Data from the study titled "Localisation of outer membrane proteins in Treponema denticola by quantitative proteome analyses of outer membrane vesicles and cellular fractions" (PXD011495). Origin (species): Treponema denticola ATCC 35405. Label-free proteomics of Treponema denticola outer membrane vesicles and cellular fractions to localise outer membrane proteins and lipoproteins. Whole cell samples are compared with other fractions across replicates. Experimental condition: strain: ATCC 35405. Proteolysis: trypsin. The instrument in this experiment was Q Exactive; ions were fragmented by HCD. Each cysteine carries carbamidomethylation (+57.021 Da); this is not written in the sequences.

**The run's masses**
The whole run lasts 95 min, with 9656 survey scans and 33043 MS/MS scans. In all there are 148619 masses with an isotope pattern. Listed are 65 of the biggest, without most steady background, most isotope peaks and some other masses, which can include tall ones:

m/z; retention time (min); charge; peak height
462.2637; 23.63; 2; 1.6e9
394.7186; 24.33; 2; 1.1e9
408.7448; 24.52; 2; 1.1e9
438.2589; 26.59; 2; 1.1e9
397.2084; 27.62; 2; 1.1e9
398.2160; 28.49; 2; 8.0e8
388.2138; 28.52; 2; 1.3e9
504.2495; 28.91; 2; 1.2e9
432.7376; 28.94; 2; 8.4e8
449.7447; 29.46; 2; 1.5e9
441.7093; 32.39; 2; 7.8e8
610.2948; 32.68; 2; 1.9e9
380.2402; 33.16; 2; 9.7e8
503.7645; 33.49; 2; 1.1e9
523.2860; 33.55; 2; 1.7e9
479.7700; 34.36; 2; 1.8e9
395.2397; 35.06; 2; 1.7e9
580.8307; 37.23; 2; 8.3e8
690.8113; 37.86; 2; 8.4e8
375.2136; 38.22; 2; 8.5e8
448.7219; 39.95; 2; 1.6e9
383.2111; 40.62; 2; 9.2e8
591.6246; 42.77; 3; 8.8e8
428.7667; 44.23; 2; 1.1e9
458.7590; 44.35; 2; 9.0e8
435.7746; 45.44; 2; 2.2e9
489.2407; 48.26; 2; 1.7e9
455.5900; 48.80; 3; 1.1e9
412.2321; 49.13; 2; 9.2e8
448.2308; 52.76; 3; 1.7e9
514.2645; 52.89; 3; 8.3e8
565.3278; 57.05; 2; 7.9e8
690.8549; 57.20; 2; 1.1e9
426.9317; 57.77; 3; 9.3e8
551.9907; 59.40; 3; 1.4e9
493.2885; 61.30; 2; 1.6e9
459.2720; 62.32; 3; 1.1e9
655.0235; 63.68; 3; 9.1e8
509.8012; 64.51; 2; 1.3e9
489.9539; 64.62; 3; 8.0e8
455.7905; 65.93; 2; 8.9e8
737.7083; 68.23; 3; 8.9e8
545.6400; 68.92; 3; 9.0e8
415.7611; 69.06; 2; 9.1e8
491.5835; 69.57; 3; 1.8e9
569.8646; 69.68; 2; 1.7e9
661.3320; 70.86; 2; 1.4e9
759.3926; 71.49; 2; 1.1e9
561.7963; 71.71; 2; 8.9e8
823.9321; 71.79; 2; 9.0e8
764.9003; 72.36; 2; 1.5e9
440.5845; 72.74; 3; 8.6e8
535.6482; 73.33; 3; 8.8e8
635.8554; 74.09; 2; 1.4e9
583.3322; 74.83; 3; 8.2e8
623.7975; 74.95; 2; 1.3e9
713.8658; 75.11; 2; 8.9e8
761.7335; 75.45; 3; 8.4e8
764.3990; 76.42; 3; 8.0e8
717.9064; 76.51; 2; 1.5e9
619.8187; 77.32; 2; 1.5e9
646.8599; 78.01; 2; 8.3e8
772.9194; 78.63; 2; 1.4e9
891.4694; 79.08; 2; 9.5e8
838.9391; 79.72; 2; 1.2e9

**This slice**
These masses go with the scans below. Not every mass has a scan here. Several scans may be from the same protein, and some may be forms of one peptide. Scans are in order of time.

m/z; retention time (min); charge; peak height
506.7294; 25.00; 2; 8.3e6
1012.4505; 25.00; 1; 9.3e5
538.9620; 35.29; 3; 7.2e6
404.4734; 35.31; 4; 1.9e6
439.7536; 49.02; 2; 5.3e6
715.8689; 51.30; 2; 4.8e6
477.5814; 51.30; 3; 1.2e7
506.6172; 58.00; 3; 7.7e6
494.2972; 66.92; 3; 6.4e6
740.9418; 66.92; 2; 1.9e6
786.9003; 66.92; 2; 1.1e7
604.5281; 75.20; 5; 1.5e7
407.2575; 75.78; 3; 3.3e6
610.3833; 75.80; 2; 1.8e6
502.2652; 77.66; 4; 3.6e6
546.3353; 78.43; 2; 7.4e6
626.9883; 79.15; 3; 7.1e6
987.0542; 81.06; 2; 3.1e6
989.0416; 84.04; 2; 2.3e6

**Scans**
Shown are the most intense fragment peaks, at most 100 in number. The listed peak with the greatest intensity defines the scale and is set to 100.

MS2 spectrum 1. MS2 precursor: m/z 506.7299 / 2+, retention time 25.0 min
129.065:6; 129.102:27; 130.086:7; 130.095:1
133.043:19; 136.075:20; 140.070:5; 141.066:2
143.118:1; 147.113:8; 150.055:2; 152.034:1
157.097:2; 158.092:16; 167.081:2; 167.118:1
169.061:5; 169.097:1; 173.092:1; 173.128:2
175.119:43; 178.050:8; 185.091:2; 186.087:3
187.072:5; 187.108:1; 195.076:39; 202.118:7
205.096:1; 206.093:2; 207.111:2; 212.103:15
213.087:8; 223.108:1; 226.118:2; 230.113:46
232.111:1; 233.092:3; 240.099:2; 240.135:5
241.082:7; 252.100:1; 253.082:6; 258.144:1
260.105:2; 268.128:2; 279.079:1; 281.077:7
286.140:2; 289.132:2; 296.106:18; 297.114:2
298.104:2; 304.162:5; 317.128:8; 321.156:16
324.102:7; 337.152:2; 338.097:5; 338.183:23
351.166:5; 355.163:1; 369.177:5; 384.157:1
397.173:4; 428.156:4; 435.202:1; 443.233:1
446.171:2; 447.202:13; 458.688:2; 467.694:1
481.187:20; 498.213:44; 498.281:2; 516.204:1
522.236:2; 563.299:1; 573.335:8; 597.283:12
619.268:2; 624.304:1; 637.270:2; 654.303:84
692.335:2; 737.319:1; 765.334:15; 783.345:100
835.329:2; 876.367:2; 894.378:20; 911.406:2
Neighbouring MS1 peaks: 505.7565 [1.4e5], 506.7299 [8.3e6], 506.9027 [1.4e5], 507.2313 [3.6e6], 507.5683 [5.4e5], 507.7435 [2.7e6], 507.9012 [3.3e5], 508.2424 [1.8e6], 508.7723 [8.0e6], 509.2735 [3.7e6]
Peptide matches: {"TQEGVCYR": 0.99}
Protein: ATP-dependent helicase HrpA, putative (TDE_1654, Q73M56)
Peak labels:
175.119	y1
338.183	y2
498.213	y3
597.283	y4
654.303	y5
783.345	y6
911.406	y7
230.113	b2
158.092	y1-NH3
321.156	y2-NH3
481.187	y3-NH3
637.270	y5-NH3
765.334	y6-H2O
894.378	y7-NH3
447.202	y7-H2O²⁺
212.103	b2-H2O
213.087	b2-NH3
202.118	a2
129.102	GV-CO internal
157.097	GV internal
169.061	EG-H2O internal
187.072	EG internal
232.111	VC-CO internal
260.105	VC internal
268.128	EGV-H2O internal
286.140	EGV internal
296.106	CY-CO internal
317.128	GVC internal
324.102	CY internal
446.171	EGVC internal
133.043	imm. C(cam)
136.075	imm. Y

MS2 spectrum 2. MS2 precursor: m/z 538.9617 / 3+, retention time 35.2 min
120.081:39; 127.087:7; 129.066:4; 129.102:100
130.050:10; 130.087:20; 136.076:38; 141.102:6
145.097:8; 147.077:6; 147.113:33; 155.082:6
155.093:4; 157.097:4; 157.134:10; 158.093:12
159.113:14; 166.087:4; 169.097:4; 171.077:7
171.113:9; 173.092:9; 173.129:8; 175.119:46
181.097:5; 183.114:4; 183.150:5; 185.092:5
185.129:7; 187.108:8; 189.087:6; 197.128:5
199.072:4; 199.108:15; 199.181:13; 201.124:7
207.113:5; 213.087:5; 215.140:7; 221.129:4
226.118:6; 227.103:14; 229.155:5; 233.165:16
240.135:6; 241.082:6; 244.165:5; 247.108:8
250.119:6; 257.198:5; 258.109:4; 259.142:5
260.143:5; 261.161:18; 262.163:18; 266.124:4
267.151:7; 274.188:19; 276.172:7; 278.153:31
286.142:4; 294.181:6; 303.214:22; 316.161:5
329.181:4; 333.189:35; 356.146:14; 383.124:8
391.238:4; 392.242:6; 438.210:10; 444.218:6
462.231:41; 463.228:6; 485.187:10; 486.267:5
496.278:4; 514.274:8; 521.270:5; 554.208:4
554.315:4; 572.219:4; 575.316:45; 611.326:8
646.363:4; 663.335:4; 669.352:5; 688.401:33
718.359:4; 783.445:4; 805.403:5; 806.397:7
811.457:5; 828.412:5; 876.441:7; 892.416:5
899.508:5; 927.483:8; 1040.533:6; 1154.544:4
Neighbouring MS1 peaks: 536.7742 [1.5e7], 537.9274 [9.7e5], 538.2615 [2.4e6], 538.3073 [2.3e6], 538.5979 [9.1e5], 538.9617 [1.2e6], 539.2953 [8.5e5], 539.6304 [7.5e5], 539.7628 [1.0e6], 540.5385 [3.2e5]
Peptide matches: {"KKPEEESVLIEGTR": 0.99}
Protein: ATP-dependent helicase HrpA, putative (TDE_1654, Q73M56)
Peak labels:
175.119	y1
333.189	y3
462.231	y4
575.316	y5
688.401	y6
257.198	b2
129.102	b2²⁺
828.412	b7
927.483	b8
158.093	y1-NH3
259.142	y2-NH3
316.161	y3-NH3
444.218	y4-H2O
356.146	PEE internal
485.187	PEEE internal
572.219	PEEES internal

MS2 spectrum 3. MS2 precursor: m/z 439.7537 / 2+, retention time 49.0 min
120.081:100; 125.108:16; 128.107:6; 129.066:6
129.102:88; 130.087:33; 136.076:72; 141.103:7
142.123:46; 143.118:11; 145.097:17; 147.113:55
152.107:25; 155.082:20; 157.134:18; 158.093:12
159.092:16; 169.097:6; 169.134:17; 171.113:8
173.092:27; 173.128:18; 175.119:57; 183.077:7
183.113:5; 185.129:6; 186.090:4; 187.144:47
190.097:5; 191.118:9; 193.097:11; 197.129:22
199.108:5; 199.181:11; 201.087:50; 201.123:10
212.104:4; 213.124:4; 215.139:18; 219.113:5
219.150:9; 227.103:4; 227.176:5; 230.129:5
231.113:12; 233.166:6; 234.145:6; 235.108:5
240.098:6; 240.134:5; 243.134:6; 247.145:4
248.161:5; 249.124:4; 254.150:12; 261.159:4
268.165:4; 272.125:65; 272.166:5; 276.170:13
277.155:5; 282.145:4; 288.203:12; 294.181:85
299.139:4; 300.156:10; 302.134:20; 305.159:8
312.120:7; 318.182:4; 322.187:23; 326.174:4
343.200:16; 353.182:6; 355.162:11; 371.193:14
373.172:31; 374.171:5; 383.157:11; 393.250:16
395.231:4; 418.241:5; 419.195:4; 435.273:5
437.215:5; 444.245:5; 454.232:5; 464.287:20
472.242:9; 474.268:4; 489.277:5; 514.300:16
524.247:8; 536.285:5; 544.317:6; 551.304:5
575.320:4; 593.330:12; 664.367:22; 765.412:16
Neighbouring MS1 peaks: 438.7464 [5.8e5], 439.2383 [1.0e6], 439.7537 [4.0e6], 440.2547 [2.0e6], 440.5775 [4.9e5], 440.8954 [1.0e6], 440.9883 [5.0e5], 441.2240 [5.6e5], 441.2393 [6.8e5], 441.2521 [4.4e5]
Peptide matches: {"LTAEAVFK": 0.99}
Protein: ATP-dependent helicase HrpA, putative (TDE_1654, Q73M56)
Peak labels:
147.113	y1
294.181	y2
393.250	y3
464.287	y4
593.330	y5
664.367	y6
765.412	y7
215.139	b2
129.102	y1-H2O
130.087	y1-NH3
276.170	y2-H2O
277.155	y2-NH3
575.320	y5-H2O
197.129	b2-H2O
268.165	b3-H2O
187.144	a2
272.125	AEA internal
282.145	EAV-H2O internal
300.156	EAV internal
302.134	TAE internal
318.182	AVF internal
371.193	AEAV internal
373.172	TAEA internal
120.081	imm. F

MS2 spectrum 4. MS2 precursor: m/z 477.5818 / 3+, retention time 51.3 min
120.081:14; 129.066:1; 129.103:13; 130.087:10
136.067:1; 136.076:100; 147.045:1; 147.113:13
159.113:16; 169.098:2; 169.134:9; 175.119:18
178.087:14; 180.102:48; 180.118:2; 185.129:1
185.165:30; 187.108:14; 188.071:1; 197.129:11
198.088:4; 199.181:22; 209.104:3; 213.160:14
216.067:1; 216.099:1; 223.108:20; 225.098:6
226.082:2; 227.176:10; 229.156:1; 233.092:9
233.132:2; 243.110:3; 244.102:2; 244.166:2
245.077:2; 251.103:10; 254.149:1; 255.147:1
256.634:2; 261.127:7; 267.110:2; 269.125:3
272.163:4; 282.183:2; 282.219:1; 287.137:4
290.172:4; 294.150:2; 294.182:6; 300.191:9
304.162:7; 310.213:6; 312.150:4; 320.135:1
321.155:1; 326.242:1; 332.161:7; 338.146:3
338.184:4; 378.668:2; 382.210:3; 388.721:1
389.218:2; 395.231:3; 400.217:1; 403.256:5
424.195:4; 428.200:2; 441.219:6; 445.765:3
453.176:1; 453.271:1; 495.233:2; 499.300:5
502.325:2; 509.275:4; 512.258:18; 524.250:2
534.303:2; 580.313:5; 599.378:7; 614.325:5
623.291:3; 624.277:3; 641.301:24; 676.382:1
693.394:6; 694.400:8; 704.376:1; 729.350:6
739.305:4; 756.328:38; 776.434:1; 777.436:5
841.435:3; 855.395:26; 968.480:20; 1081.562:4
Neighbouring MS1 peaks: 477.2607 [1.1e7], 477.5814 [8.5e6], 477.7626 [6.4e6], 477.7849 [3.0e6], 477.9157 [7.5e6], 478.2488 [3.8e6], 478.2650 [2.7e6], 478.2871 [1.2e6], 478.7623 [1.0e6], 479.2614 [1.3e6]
Peptide matches: {"YSVILVDEAHER": 0.99}
Protein: ATP-dependent helicase HrpA, putative (TDE_1654, Q73M56)
Peak labels:
175.119	y1
304.162	y2
441.219	y3
512.258	y4
256.634	y4²⁺
641.301	y5
321.155	y5²⁺
756.328	y6
378.668	y6²⁺
855.395	y7
428.200	y7²⁺
968.480	y8
1081.562	y9
251.103	b2
287.137	y2-NH3
424.195	y3-NH3
495.233	y4-NH3
623.291	y5-H2O
624.277	y5-NH3
312.150	y5-H2O²⁺
739.305	y6-NH3
233.092	b2-H2O
332.161	b3-H2O
223.108	a2
159.113	SV-CO internal
169.098	SV-H2O internal
185.165	VI-CO internal
187.108	SV internal
199.181	IL-CO internal
209.104	AH internal
213.160	VI internal
227.176	IL internal
245.077	DE internal
267.110	HE internal
282.183	SVI-H2O internal
300.191	SVI internal
320.135	EAH-H2O internal
326.242	VIL internal
338.146	EAH internal
453.176	DEAH internal
136.076	imm. Y

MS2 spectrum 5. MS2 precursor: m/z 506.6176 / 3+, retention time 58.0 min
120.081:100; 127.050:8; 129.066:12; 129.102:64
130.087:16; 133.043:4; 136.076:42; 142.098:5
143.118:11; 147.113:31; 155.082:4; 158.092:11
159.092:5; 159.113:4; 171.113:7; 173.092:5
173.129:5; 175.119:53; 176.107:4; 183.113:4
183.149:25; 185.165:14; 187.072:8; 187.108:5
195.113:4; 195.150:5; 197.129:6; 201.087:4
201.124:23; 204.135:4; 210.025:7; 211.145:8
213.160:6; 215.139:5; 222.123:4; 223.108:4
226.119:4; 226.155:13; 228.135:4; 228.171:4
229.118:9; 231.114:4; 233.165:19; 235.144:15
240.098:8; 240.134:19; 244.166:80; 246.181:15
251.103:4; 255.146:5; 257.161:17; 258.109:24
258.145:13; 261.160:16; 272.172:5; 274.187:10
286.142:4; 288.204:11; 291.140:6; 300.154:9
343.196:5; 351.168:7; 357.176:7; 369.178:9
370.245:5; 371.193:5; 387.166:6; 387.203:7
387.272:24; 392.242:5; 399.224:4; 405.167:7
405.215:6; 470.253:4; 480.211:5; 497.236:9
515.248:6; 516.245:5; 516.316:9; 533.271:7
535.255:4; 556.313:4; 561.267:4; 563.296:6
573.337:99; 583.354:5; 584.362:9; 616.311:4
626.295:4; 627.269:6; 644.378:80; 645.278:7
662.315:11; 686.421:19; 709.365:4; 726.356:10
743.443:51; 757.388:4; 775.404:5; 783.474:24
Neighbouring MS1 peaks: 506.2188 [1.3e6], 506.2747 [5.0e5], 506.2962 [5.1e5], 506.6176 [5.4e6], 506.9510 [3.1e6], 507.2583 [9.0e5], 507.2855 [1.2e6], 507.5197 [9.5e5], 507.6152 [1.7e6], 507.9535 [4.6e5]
Peptide matches: {"EKEQFIVAGEIVR": 0.99}
Protein: ATP-dependent helicase HrpA, putative (TDE_1654, Q73M56)
Peak labels:
175.119	y1
274.187	y2
387.272	y3
516.316	y4
573.337	y5
644.378	y6
743.443	y7
258.145	b2
515.248	b4
662.315	b5
775.404	b6
158.092	y1-NH3
257.161	y2-NH3
370.245	y3-NH3
556.313	y5-NH3
240.134	b2-H2O
369.178	b3-H2O
497.236	b4-H2O
757.388	b6-H2O
129.066	AG internal
143.118	VA-CO internal
171.113	VA internal
185.165	IV-CO internal
187.072	GE internal
213.160	IV internal
228.135	VAG internal
233.165	FI-CO internal
240.098	EQ-H2O internal
258.109	EQ internal
261.160	FI internal
300.154	GEI internal
357.176	VAGE internal
371.193	AGEI internal
399.224	GEIV internal
533.271	KEQF internal
120.081	imm. F

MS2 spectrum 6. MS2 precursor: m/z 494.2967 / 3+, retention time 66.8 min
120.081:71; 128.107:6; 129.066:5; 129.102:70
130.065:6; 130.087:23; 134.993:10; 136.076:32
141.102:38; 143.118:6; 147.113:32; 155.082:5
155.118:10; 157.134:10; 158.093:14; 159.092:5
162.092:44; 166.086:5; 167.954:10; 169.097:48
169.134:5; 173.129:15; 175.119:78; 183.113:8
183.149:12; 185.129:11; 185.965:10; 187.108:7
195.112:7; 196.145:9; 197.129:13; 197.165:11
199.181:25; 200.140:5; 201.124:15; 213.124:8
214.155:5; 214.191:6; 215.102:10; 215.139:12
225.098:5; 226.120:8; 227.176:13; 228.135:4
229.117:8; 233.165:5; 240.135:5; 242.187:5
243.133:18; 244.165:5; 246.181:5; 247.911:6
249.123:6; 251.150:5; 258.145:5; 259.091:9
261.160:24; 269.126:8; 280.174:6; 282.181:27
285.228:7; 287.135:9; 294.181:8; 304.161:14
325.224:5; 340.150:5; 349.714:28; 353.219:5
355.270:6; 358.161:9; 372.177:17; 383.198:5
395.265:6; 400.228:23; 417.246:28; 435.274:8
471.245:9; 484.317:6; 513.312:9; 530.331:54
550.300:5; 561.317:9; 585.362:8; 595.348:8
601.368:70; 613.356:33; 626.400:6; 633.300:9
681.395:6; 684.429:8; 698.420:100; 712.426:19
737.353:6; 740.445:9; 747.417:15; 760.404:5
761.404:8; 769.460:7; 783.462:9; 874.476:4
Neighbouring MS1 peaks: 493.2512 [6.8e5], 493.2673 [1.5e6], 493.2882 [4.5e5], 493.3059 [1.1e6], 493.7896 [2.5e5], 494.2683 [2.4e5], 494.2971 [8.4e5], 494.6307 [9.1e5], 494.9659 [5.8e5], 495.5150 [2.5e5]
Peptide matches: {"KIIEEVAPALLER": 0.99}
Protein: ATP-dependent helicase HrpA, putative (TDE_1654, Q73M56)
Peak labels:
175.119	y1
304.161	y2
417.246	y3
530.331	y4
601.368	y5
698.420	y6
349.714	y6²⁺
769.460	y7
242.187	b2
355.270	b3
484.317	b4
613.356	b5
712.426	b6
783.462	b7
158.093	y1-NH3
287.135	y2-NH3
681.395	y6-NH3
169.134	b3-H2O²⁺
595.348	b5-H2O
214.191	a2
585.362	a5
684.429	a6
240.135	APA internal
282.181	PAL internal
340.150	EEV-H2O internal
353.219	APAL internal
358.161	EEV internal
372.177	IEE internal
395.265	PALL internal
471.245	IEEV internal

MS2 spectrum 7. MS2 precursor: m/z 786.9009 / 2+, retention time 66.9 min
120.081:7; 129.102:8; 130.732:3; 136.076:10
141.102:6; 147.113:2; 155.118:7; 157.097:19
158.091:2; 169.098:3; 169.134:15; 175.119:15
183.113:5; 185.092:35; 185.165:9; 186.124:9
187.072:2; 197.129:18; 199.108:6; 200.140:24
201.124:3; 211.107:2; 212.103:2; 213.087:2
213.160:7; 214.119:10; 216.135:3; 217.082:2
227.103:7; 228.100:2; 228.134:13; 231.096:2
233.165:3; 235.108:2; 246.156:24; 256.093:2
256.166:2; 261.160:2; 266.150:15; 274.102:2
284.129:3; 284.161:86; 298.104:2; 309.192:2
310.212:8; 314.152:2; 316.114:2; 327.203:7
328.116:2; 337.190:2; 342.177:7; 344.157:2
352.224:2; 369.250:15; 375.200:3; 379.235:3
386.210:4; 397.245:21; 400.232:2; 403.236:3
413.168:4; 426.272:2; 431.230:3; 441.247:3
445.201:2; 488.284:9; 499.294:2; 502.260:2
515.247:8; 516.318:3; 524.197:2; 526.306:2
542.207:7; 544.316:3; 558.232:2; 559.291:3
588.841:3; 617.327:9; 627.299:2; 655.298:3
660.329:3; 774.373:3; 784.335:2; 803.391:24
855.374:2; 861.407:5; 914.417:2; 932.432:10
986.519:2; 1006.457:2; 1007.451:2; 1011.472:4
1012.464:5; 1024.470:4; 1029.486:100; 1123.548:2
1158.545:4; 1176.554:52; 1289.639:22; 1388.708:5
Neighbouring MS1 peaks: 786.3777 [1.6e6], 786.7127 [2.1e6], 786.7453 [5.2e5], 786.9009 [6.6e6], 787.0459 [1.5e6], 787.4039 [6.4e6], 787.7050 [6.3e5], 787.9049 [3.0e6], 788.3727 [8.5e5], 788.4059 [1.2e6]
Peptide matches: {"SPVIFPEGEEIEAR": 0.99}
Protein: ATP-dependent helicase HrpA, putative (TDE_1654, Q73M56)
Peak labels:
175.119	y1
246.156	y2
375.200	y3
488.284	y4
617.327	y5
803.391	y7
932.432	y8
1029.486	y9
515.247	y9²⁺
1176.554	y10
1289.639	y11
1388.708	y12
185.092	b2
284.161	b3
397.245	b4
544.316	b5
158.091	y1-NH3
914.417	y8-H2O
1011.472	y9-H2O
1012.464	y9-NH3
1158.545	y10-H2O
266.150	b3-H2O
379.235	b4-H2O
526.306	b5-H2O
157.097	a2
256.166	a3
369.250	a4
516.318	a5
169.134	PV-CO internal
185.165	VI-CO internal
187.072	EG internal
197.129	PV internal
199.108	PE-CO internal
213.160	VI internal
227.103	PE internal
233.165	IF-CO internal
261.160	IF internal
298.104	EGE-H2O internal
310.212	PVI internal
316.114	EGE internal
413.168	PEGE internal
542.207	PEGEE internal
655.298	PEGEEI internal
120.081	imm. F

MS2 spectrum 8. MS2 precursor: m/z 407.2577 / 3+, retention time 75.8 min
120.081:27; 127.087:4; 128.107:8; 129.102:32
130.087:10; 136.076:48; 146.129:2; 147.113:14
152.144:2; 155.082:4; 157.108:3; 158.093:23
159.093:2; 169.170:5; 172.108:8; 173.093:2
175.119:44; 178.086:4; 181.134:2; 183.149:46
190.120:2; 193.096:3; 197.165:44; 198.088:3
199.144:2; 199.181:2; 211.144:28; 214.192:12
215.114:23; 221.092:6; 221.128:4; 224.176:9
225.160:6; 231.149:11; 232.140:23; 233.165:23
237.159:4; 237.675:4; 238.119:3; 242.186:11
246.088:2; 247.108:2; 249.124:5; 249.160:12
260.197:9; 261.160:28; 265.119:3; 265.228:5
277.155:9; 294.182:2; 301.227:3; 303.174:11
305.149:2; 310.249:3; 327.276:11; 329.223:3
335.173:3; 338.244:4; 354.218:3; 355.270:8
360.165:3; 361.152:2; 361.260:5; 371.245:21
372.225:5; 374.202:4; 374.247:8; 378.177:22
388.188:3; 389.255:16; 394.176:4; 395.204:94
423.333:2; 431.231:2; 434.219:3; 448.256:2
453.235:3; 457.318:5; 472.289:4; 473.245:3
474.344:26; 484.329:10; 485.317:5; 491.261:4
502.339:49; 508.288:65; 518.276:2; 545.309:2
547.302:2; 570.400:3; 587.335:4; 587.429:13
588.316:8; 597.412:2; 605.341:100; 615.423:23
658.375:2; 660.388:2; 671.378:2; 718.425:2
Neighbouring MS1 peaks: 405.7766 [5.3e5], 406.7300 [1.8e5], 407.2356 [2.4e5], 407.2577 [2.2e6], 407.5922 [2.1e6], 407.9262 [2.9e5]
Peptide matches: {"KLFILPLYGR": 0.99}
Protein: ATP-dependent helicase HrpA, putative (TDE_1654, Q73M56)
Peak labels:
175.119	y1
232.140	y2
395.204	y3
508.288	y4
605.341	y5
303.174	y5²⁺
718.425	y6
242.186	b2
389.255	b3
502.339	b4
615.423	b5
157.108	y1-H2O
158.093	y1-NH3
215.114	y2-NH3
378.177	y3-NH3
491.261	y4-NH3
588.316	y5-NH3
224.176	b2-H2O
225.160	b2-NH3
371.245	b3-H2O
372.225	b3-NH3
484.329	b4-H2O
485.317	b4-NH3
597.412	b5-H2O
214.192	a2
361.260	a3
474.344	a4
587.429	a5
183.149	LP-CO internal
193.096	YG-CO internal
211.144	LP internal
221.092	YG internal
233.165	LF-CO internal
249.160	LY-CO internal
261.160	LF internal
277.155	LY internal
374.247	LFI internal
431.231	PLYG internal
120.081	imm. F
136.076	imm. Y

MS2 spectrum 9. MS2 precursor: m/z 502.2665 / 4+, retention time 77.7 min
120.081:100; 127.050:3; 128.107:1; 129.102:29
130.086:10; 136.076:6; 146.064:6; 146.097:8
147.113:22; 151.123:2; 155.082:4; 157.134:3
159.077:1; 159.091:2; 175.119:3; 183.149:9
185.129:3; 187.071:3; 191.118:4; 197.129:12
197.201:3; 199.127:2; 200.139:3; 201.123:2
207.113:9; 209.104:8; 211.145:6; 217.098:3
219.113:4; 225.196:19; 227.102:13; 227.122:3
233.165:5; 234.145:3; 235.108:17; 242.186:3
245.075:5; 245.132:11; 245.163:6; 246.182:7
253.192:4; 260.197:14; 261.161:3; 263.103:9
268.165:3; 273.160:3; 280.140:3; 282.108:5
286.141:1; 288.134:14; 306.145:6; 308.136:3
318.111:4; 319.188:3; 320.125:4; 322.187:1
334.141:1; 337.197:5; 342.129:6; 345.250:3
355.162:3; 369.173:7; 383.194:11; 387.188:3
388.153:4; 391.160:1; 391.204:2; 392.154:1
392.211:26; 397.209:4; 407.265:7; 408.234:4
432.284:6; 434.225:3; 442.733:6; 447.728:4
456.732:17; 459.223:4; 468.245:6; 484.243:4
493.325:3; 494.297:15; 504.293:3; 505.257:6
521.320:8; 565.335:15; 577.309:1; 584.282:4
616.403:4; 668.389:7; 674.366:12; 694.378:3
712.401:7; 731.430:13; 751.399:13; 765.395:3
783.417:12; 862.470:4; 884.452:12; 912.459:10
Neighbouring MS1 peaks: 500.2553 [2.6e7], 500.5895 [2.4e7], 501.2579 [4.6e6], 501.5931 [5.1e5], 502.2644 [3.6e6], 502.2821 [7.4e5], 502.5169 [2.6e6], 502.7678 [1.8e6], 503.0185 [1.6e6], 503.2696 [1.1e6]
Peptide matches: {"KAHALFDEPLGDFASFLK": 0.99}
Protein: ATP-dependent helicase HrpA, putative (TDE_1654, Q73M56)
Peak labels:
147.113	y1
260.197	y2
407.265	y3
494.297	y4
565.335	y5
712.401	y6
884.452	y8
442.733	y8²⁺
200.139	b2
337.197	b3
408.234	b4
521.320	b5
261.161	b5²⁺
668.389	b6
783.417	b7
392.211	b7²⁺
912.459	b8
456.732	b8²⁺
505.257	b9²⁺
129.102	y1-H2O
130.086	y1-NH3
242.186	y2-H2O
319.188	b3-H2O
391.204	b4-NH3
504.293	b5-NH3
765.395	b7-H2O
447.728	b8-H2O²⁺
493.325	a5
157.134	AL-CO internal
159.077	AS internal
183.149	PL-CO internal
185.129	AL internal
191.118	FA-CO internal
207.113	SF-CO internal
209.104	AH internal
211.145	PL internal
217.098	SF-H2O internal
219.113	FA internal
227.102	EP internal
235.108	SF internal
245.075	DE internal
263.103	FD internal
268.165	PLG internal
280.140	AHA internal
286.141	LGD internal
288.134	FAS-H2O internal
306.145	FAS internal
320.125	GDF internal
322.187	HAL internal
334.141	DFA internal
342.129	DEP internal
383.194	PLGD internal
391.160	GDFA internal
397.209	EPLG internal
120.081	imm. F

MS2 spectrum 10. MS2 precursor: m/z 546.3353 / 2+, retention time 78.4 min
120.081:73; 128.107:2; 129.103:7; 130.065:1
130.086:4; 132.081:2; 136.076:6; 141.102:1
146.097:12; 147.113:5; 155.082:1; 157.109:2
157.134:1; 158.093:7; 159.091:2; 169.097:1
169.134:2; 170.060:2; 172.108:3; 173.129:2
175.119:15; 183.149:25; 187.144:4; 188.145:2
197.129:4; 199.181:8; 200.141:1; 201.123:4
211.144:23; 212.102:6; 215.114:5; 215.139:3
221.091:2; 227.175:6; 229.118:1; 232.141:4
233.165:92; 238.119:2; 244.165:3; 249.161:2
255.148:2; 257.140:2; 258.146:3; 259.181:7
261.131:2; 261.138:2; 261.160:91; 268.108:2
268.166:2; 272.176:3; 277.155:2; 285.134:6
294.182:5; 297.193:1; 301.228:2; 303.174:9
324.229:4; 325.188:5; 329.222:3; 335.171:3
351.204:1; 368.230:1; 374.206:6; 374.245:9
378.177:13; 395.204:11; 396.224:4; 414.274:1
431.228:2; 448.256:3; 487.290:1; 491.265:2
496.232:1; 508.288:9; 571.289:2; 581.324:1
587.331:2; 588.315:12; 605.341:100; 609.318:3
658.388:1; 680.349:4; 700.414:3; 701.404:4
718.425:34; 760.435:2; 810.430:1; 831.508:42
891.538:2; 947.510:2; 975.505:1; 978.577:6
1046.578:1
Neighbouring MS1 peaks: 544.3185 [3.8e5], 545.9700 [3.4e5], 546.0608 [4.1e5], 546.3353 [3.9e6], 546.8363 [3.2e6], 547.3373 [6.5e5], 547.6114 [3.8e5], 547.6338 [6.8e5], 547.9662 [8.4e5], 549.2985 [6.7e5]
Against scan 8, the neutral mass is about 128.10 Da lighter. Shared peaks include scan 8's y1, y2, y3, y4, y5, y5²⁺ and y6. Moved by the same mass: scan 8's b3 to 261.160 (b2 here), b4 to 374.245 (b3 here).
Peptide matches: {"LFILPLYGR": 0.99}
Protein: ATP-dependent helicase HrpA, putative (TDE_1654, Q73M56)
Peak labels:
175.119	y1
232.141	y2
395.204	y3
508.288	y4
605.341	y5
303.174	y5²⁺
718.425	y6
831.508	y7
978.577	y8
261.160	b2
374.245	b3
157.109	y1-H2O
158.093	y1-NH3
215.114	y2-NH3
378.177	y3-NH3
491.265	y4-NH3
588.315	y5-NH3
701.404	y6-NH3
351.204	y6-NH3²⁺
233.165	a2
183.149	LP-CO internal
199.181	IL-CO internal
211.144	LP internal
221.091	YG internal
227.175	IL internal
249.161	LY-CO internal
277.155	LY internal
324.229	ILP internal
374.206	PLY internal
431.228	PLYG internal
487.290	LPLY internal
120.081	imm. F
136.076	imm. Y

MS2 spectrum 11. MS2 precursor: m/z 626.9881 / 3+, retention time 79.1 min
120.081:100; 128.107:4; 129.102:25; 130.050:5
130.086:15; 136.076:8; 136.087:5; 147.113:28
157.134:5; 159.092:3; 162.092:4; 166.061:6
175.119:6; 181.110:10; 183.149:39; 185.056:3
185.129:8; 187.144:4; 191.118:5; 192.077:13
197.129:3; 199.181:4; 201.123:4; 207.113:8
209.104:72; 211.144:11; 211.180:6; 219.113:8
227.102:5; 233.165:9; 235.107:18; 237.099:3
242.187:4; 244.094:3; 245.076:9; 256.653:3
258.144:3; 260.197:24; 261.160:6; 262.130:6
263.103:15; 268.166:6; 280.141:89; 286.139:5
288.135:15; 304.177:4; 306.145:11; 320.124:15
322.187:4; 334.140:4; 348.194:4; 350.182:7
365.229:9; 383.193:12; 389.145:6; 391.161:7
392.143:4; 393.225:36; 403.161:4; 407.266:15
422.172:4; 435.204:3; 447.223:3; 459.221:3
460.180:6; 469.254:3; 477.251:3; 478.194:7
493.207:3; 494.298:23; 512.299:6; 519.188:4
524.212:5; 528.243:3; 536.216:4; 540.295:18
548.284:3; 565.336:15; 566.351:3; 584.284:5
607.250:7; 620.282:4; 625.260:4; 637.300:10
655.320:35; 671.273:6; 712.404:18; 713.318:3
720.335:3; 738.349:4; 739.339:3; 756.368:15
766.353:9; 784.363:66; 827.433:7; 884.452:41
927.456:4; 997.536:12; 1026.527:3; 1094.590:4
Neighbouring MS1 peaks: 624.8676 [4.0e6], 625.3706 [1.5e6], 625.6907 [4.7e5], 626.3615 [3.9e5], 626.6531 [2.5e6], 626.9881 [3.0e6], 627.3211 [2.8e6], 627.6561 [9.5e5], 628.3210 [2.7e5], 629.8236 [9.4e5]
Peptide matches: {"AHALFDEPLGDFASFLK at M+1": 0.99}
Protein: ATP-dependent helicase HrpA, putative (TDE_1654, Q73M56)
Peak labels:
147.113	y1
260.197	y2
407.266	y3
494.298	y4
565.336	y5
712.404	y6
827.433	y7
884.452	y8
997.536	y9
1094.590	y10
209.104	b2
280.141	b3
393.225	b4
540.295	b5
655.320	b6
784.363	b7
129.102	y1-H2O
130.086	y1-NH3
242.187	y2-H2O
348.194	y6-NH3²⁺
262.130	b3-H2O
766.353	b7-H2O
181.110	a2
365.229	a4
512.299	a5
756.368	a7
157.134	AL-CO internal
183.149	PL-CO internal
185.129	AL internal
191.118	FA-CO internal
207.113	SF-CO internal
211.144	PL internal
219.113	FA internal
227.102	EP internal
233.165	LF-CO internal
235.107	SF internal
245.076	DE internal
261.160	LF internal
263.103	FD internal
268.166	PLG internal
286.139	LGD internal
288.135	FAS-H2O internal
306.145	FAS internal
320.124	GDF internal
322.187	HAL internal
334.140	DFA internal
383.193	PLGD internal
391.161	GDFA internal
392.143	FDE internal
447.223	ALFD internal
469.254	HALF internal
120.081	imm. F

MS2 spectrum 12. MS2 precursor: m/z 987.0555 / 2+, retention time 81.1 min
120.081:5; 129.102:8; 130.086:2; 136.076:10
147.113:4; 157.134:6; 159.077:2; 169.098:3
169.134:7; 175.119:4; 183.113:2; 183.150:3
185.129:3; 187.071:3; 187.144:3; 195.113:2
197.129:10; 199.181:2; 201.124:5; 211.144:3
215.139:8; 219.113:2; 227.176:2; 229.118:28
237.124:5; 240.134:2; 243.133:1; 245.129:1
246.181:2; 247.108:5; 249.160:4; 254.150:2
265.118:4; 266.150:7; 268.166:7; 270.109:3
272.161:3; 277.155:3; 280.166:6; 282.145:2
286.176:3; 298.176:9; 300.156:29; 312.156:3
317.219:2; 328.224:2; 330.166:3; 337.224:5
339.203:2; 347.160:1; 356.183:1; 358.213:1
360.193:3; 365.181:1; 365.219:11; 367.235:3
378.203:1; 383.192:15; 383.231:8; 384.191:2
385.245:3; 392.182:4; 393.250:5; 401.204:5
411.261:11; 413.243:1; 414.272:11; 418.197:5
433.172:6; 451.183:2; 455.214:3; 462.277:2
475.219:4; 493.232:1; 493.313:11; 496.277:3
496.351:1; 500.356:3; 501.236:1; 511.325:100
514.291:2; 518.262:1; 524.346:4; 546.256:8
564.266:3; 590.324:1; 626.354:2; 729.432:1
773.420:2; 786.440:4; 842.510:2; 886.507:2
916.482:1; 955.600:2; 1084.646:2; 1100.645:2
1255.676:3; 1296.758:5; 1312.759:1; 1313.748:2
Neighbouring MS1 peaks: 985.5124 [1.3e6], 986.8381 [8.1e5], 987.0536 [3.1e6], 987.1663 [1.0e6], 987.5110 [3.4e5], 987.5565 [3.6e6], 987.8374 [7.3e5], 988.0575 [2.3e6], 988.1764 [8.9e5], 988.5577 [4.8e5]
Peptide matches: {"IDAITYPVTLIFDPPAVK": 0.99}
Protein: ATP-dependent helicase HrpA, putative (TDE_1654, Q73M56)
Peak labels:
147.113	y1
246.181	y2
317.219	y3
414.272	y4
511.325	y5
626.354	y6
773.420	y7
886.507	y8
1100.645	y10
1296.758	y12
229.118	b2
300.156	b3
413.243	b4
514.291	b5
129.102	y1-H2O
130.086	y1-NH3
282.145	b3-H2O
496.277	b5-H2O
201.124	a2
272.161	a3
385.245	a4
157.134	AI-CO internal
159.077	DA-CO internal
169.098	PA internal
169.134	PV-CO internal
185.129	AI internal
187.071	DA internal
187.144	IT-CO internal
195.113	PP internal
197.129	PV internal
199.181	LI-CO internal
215.139	IT internal
227.176	LI internal
237.124	TY-CO internal
247.108	TY-H2O internal
265.118	TY internal
266.150	PPA internal
268.166	PAV internal
280.166	PVT-H2O internal
286.176	AIT internal
298.176	PVT internal
328.224	TLI internal
360.193	YPV internal
365.219	PPAV internal
378.203	ITY internal
401.204	DAIT internal
411.261	PVTL internal
524.346	PVTLI internal
120.081	imm. F
136.076	imm. Y

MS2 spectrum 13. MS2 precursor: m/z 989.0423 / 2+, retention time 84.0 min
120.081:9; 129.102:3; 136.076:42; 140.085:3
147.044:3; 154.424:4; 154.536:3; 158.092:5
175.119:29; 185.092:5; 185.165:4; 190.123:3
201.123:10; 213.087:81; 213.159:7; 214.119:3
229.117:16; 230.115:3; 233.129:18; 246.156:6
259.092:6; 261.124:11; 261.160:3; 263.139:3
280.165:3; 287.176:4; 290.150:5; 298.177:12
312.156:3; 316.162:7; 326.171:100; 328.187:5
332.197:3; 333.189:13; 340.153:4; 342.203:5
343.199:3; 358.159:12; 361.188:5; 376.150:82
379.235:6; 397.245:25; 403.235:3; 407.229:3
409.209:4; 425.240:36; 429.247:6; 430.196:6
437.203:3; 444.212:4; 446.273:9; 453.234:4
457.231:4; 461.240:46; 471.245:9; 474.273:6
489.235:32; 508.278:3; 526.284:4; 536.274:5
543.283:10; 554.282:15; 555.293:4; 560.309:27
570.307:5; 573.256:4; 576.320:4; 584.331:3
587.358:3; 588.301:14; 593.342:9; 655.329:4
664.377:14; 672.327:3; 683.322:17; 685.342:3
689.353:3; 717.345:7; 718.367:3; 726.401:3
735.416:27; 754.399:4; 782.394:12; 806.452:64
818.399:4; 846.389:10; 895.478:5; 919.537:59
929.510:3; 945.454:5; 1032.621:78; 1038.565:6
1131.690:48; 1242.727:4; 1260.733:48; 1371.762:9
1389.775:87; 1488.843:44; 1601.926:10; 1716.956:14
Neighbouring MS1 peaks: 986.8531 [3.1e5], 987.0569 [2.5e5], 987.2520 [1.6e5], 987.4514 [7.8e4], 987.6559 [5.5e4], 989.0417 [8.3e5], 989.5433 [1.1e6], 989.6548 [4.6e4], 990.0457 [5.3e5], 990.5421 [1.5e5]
Peptide matches: {"YPDLVEEVLIAAAFLSAR": 0.99}
Protein: ATP-dependent helicase HrpA, putative (TDE_1654, Q73M56)
Peak labels:
175.119	y1
246.156	y2
333.189	y3
446.273	y4
593.342	y5
664.377	y6
735.416	y7
806.452	y8
919.537	y9
1032.621	y10
1131.690	y11
1260.733	y12
1389.775	y13
1488.843	y14
1601.926	y15
1716.956	y16
261.124	b2
376.150	b3
489.235	b4
588.301	b5
717.345	b6
846.389	b7
945.454	b8
158.092	y1-NH3
316.162	y3-NH3
429.247	y4-NH3
576.320	y5-NH3
1242.727	y12-H2O
1371.762	y13-H2O
233.129	a2
461.240	a4
560.309	a5
689.353	a6
818.399	a7
185.092	PD-CO internal
185.165	LV-CO internal
201.123	LS internal
213.087	PD internal
213.159	LV internal
214.119	AAA internal
229.117	DL internal
259.092	EE internal
261.160	FL internal
290.150	AAF internal
326.171	PDL internal
328.187	DLV internal
332.197	AFL internal
340.153	VEE-H2O internal
342.203	LVE internal
358.159	VEE internal
361.188	AAAF internal
403.235	AAFL internal
425.240	PDLV internal
457.231	DLVE internal
471.245	LVEE internal
554.282	PDLVE internal
683.322	PDLVEE internal
120.081	imm. F
136.076	imm. Y

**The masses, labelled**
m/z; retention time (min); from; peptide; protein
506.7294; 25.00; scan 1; TQEGVCYR; ATP-dependent helicase HrpA, putative (Q73M56)
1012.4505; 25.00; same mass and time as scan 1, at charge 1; TQEGVCYR; ATP-dependent helicase HrpA, putative (Q73M56)
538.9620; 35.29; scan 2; KKPEEESVLIEGTR; ATP-dependent helicase HrpA, putative (Q73M56)
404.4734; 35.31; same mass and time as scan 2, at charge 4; KKPEEESVLIEGTR; ATP-dependent helicase HrpA, putative (Q73M56)
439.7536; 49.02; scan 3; LTAEAVFK; ATP-dependent helicase HrpA, putative (Q73M56)
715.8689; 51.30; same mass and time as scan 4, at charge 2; YSVILVDEAHER; ATP-dependent helicase HrpA, putative (Q73M56)
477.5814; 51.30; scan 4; YSVILVDEAHER; ATP-dependent helicase HrpA, putative (Q73M56)
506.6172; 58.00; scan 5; EKEQFIVAGEIVR; ATP-dependent helicase HrpA, putative (Q73M56)
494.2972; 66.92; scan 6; KIIEEVAPALLER; ATP-dependent helicase HrpA, putative (Q73M56)
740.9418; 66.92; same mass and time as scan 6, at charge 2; KIIEEVAPALLER; ATP-dependent helicase HrpA, putative (Q73M56)
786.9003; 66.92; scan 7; SPVIFPEGEEIEAR; ATP-dependent helicase HrpA, putative (Q73M56)
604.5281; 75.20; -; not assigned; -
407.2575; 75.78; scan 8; KLFILPLYGR; ATP-dependent helicase HrpA, putative (Q73M56)
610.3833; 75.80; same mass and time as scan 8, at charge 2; KLFILPLYGR; ATP-dependent helicase HrpA, putative (Q73M56)
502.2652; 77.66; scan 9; KAHALFDEPLGDFASFLK; ATP-dependent helicase HrpA, putative (Q73M56)
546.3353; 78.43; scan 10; LFILPLYGR; ATP-dependent helicase HrpA, putative (Q73M56)
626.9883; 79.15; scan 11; AHALFDEPLGDFASFLK at M+1; ATP-dependent helicase HrpA, putative (Q73M56)
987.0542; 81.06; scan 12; IDAITYPVTLIFDPPAVK; ATP-dependent helicase HrpA, putative (Q73M56)
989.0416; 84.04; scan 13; YPDLVEEVLIAAAFLSAR; ATP-dependent helicase HrpA, putative (Q73M56)

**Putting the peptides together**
- Scans 1, 2, 3, 4, 5, 6, 7, 8, 9, 10, 11, 12 and 13: 13 peptides of ATP-dependent helicase HrpA, putative (TDE_1654, Q73M56). These scans cover residues 145-156, 203-220, 277-286, 365-372, 470-519, 614-626, 641-653, 674-687 and 708-715 of its 870 residues.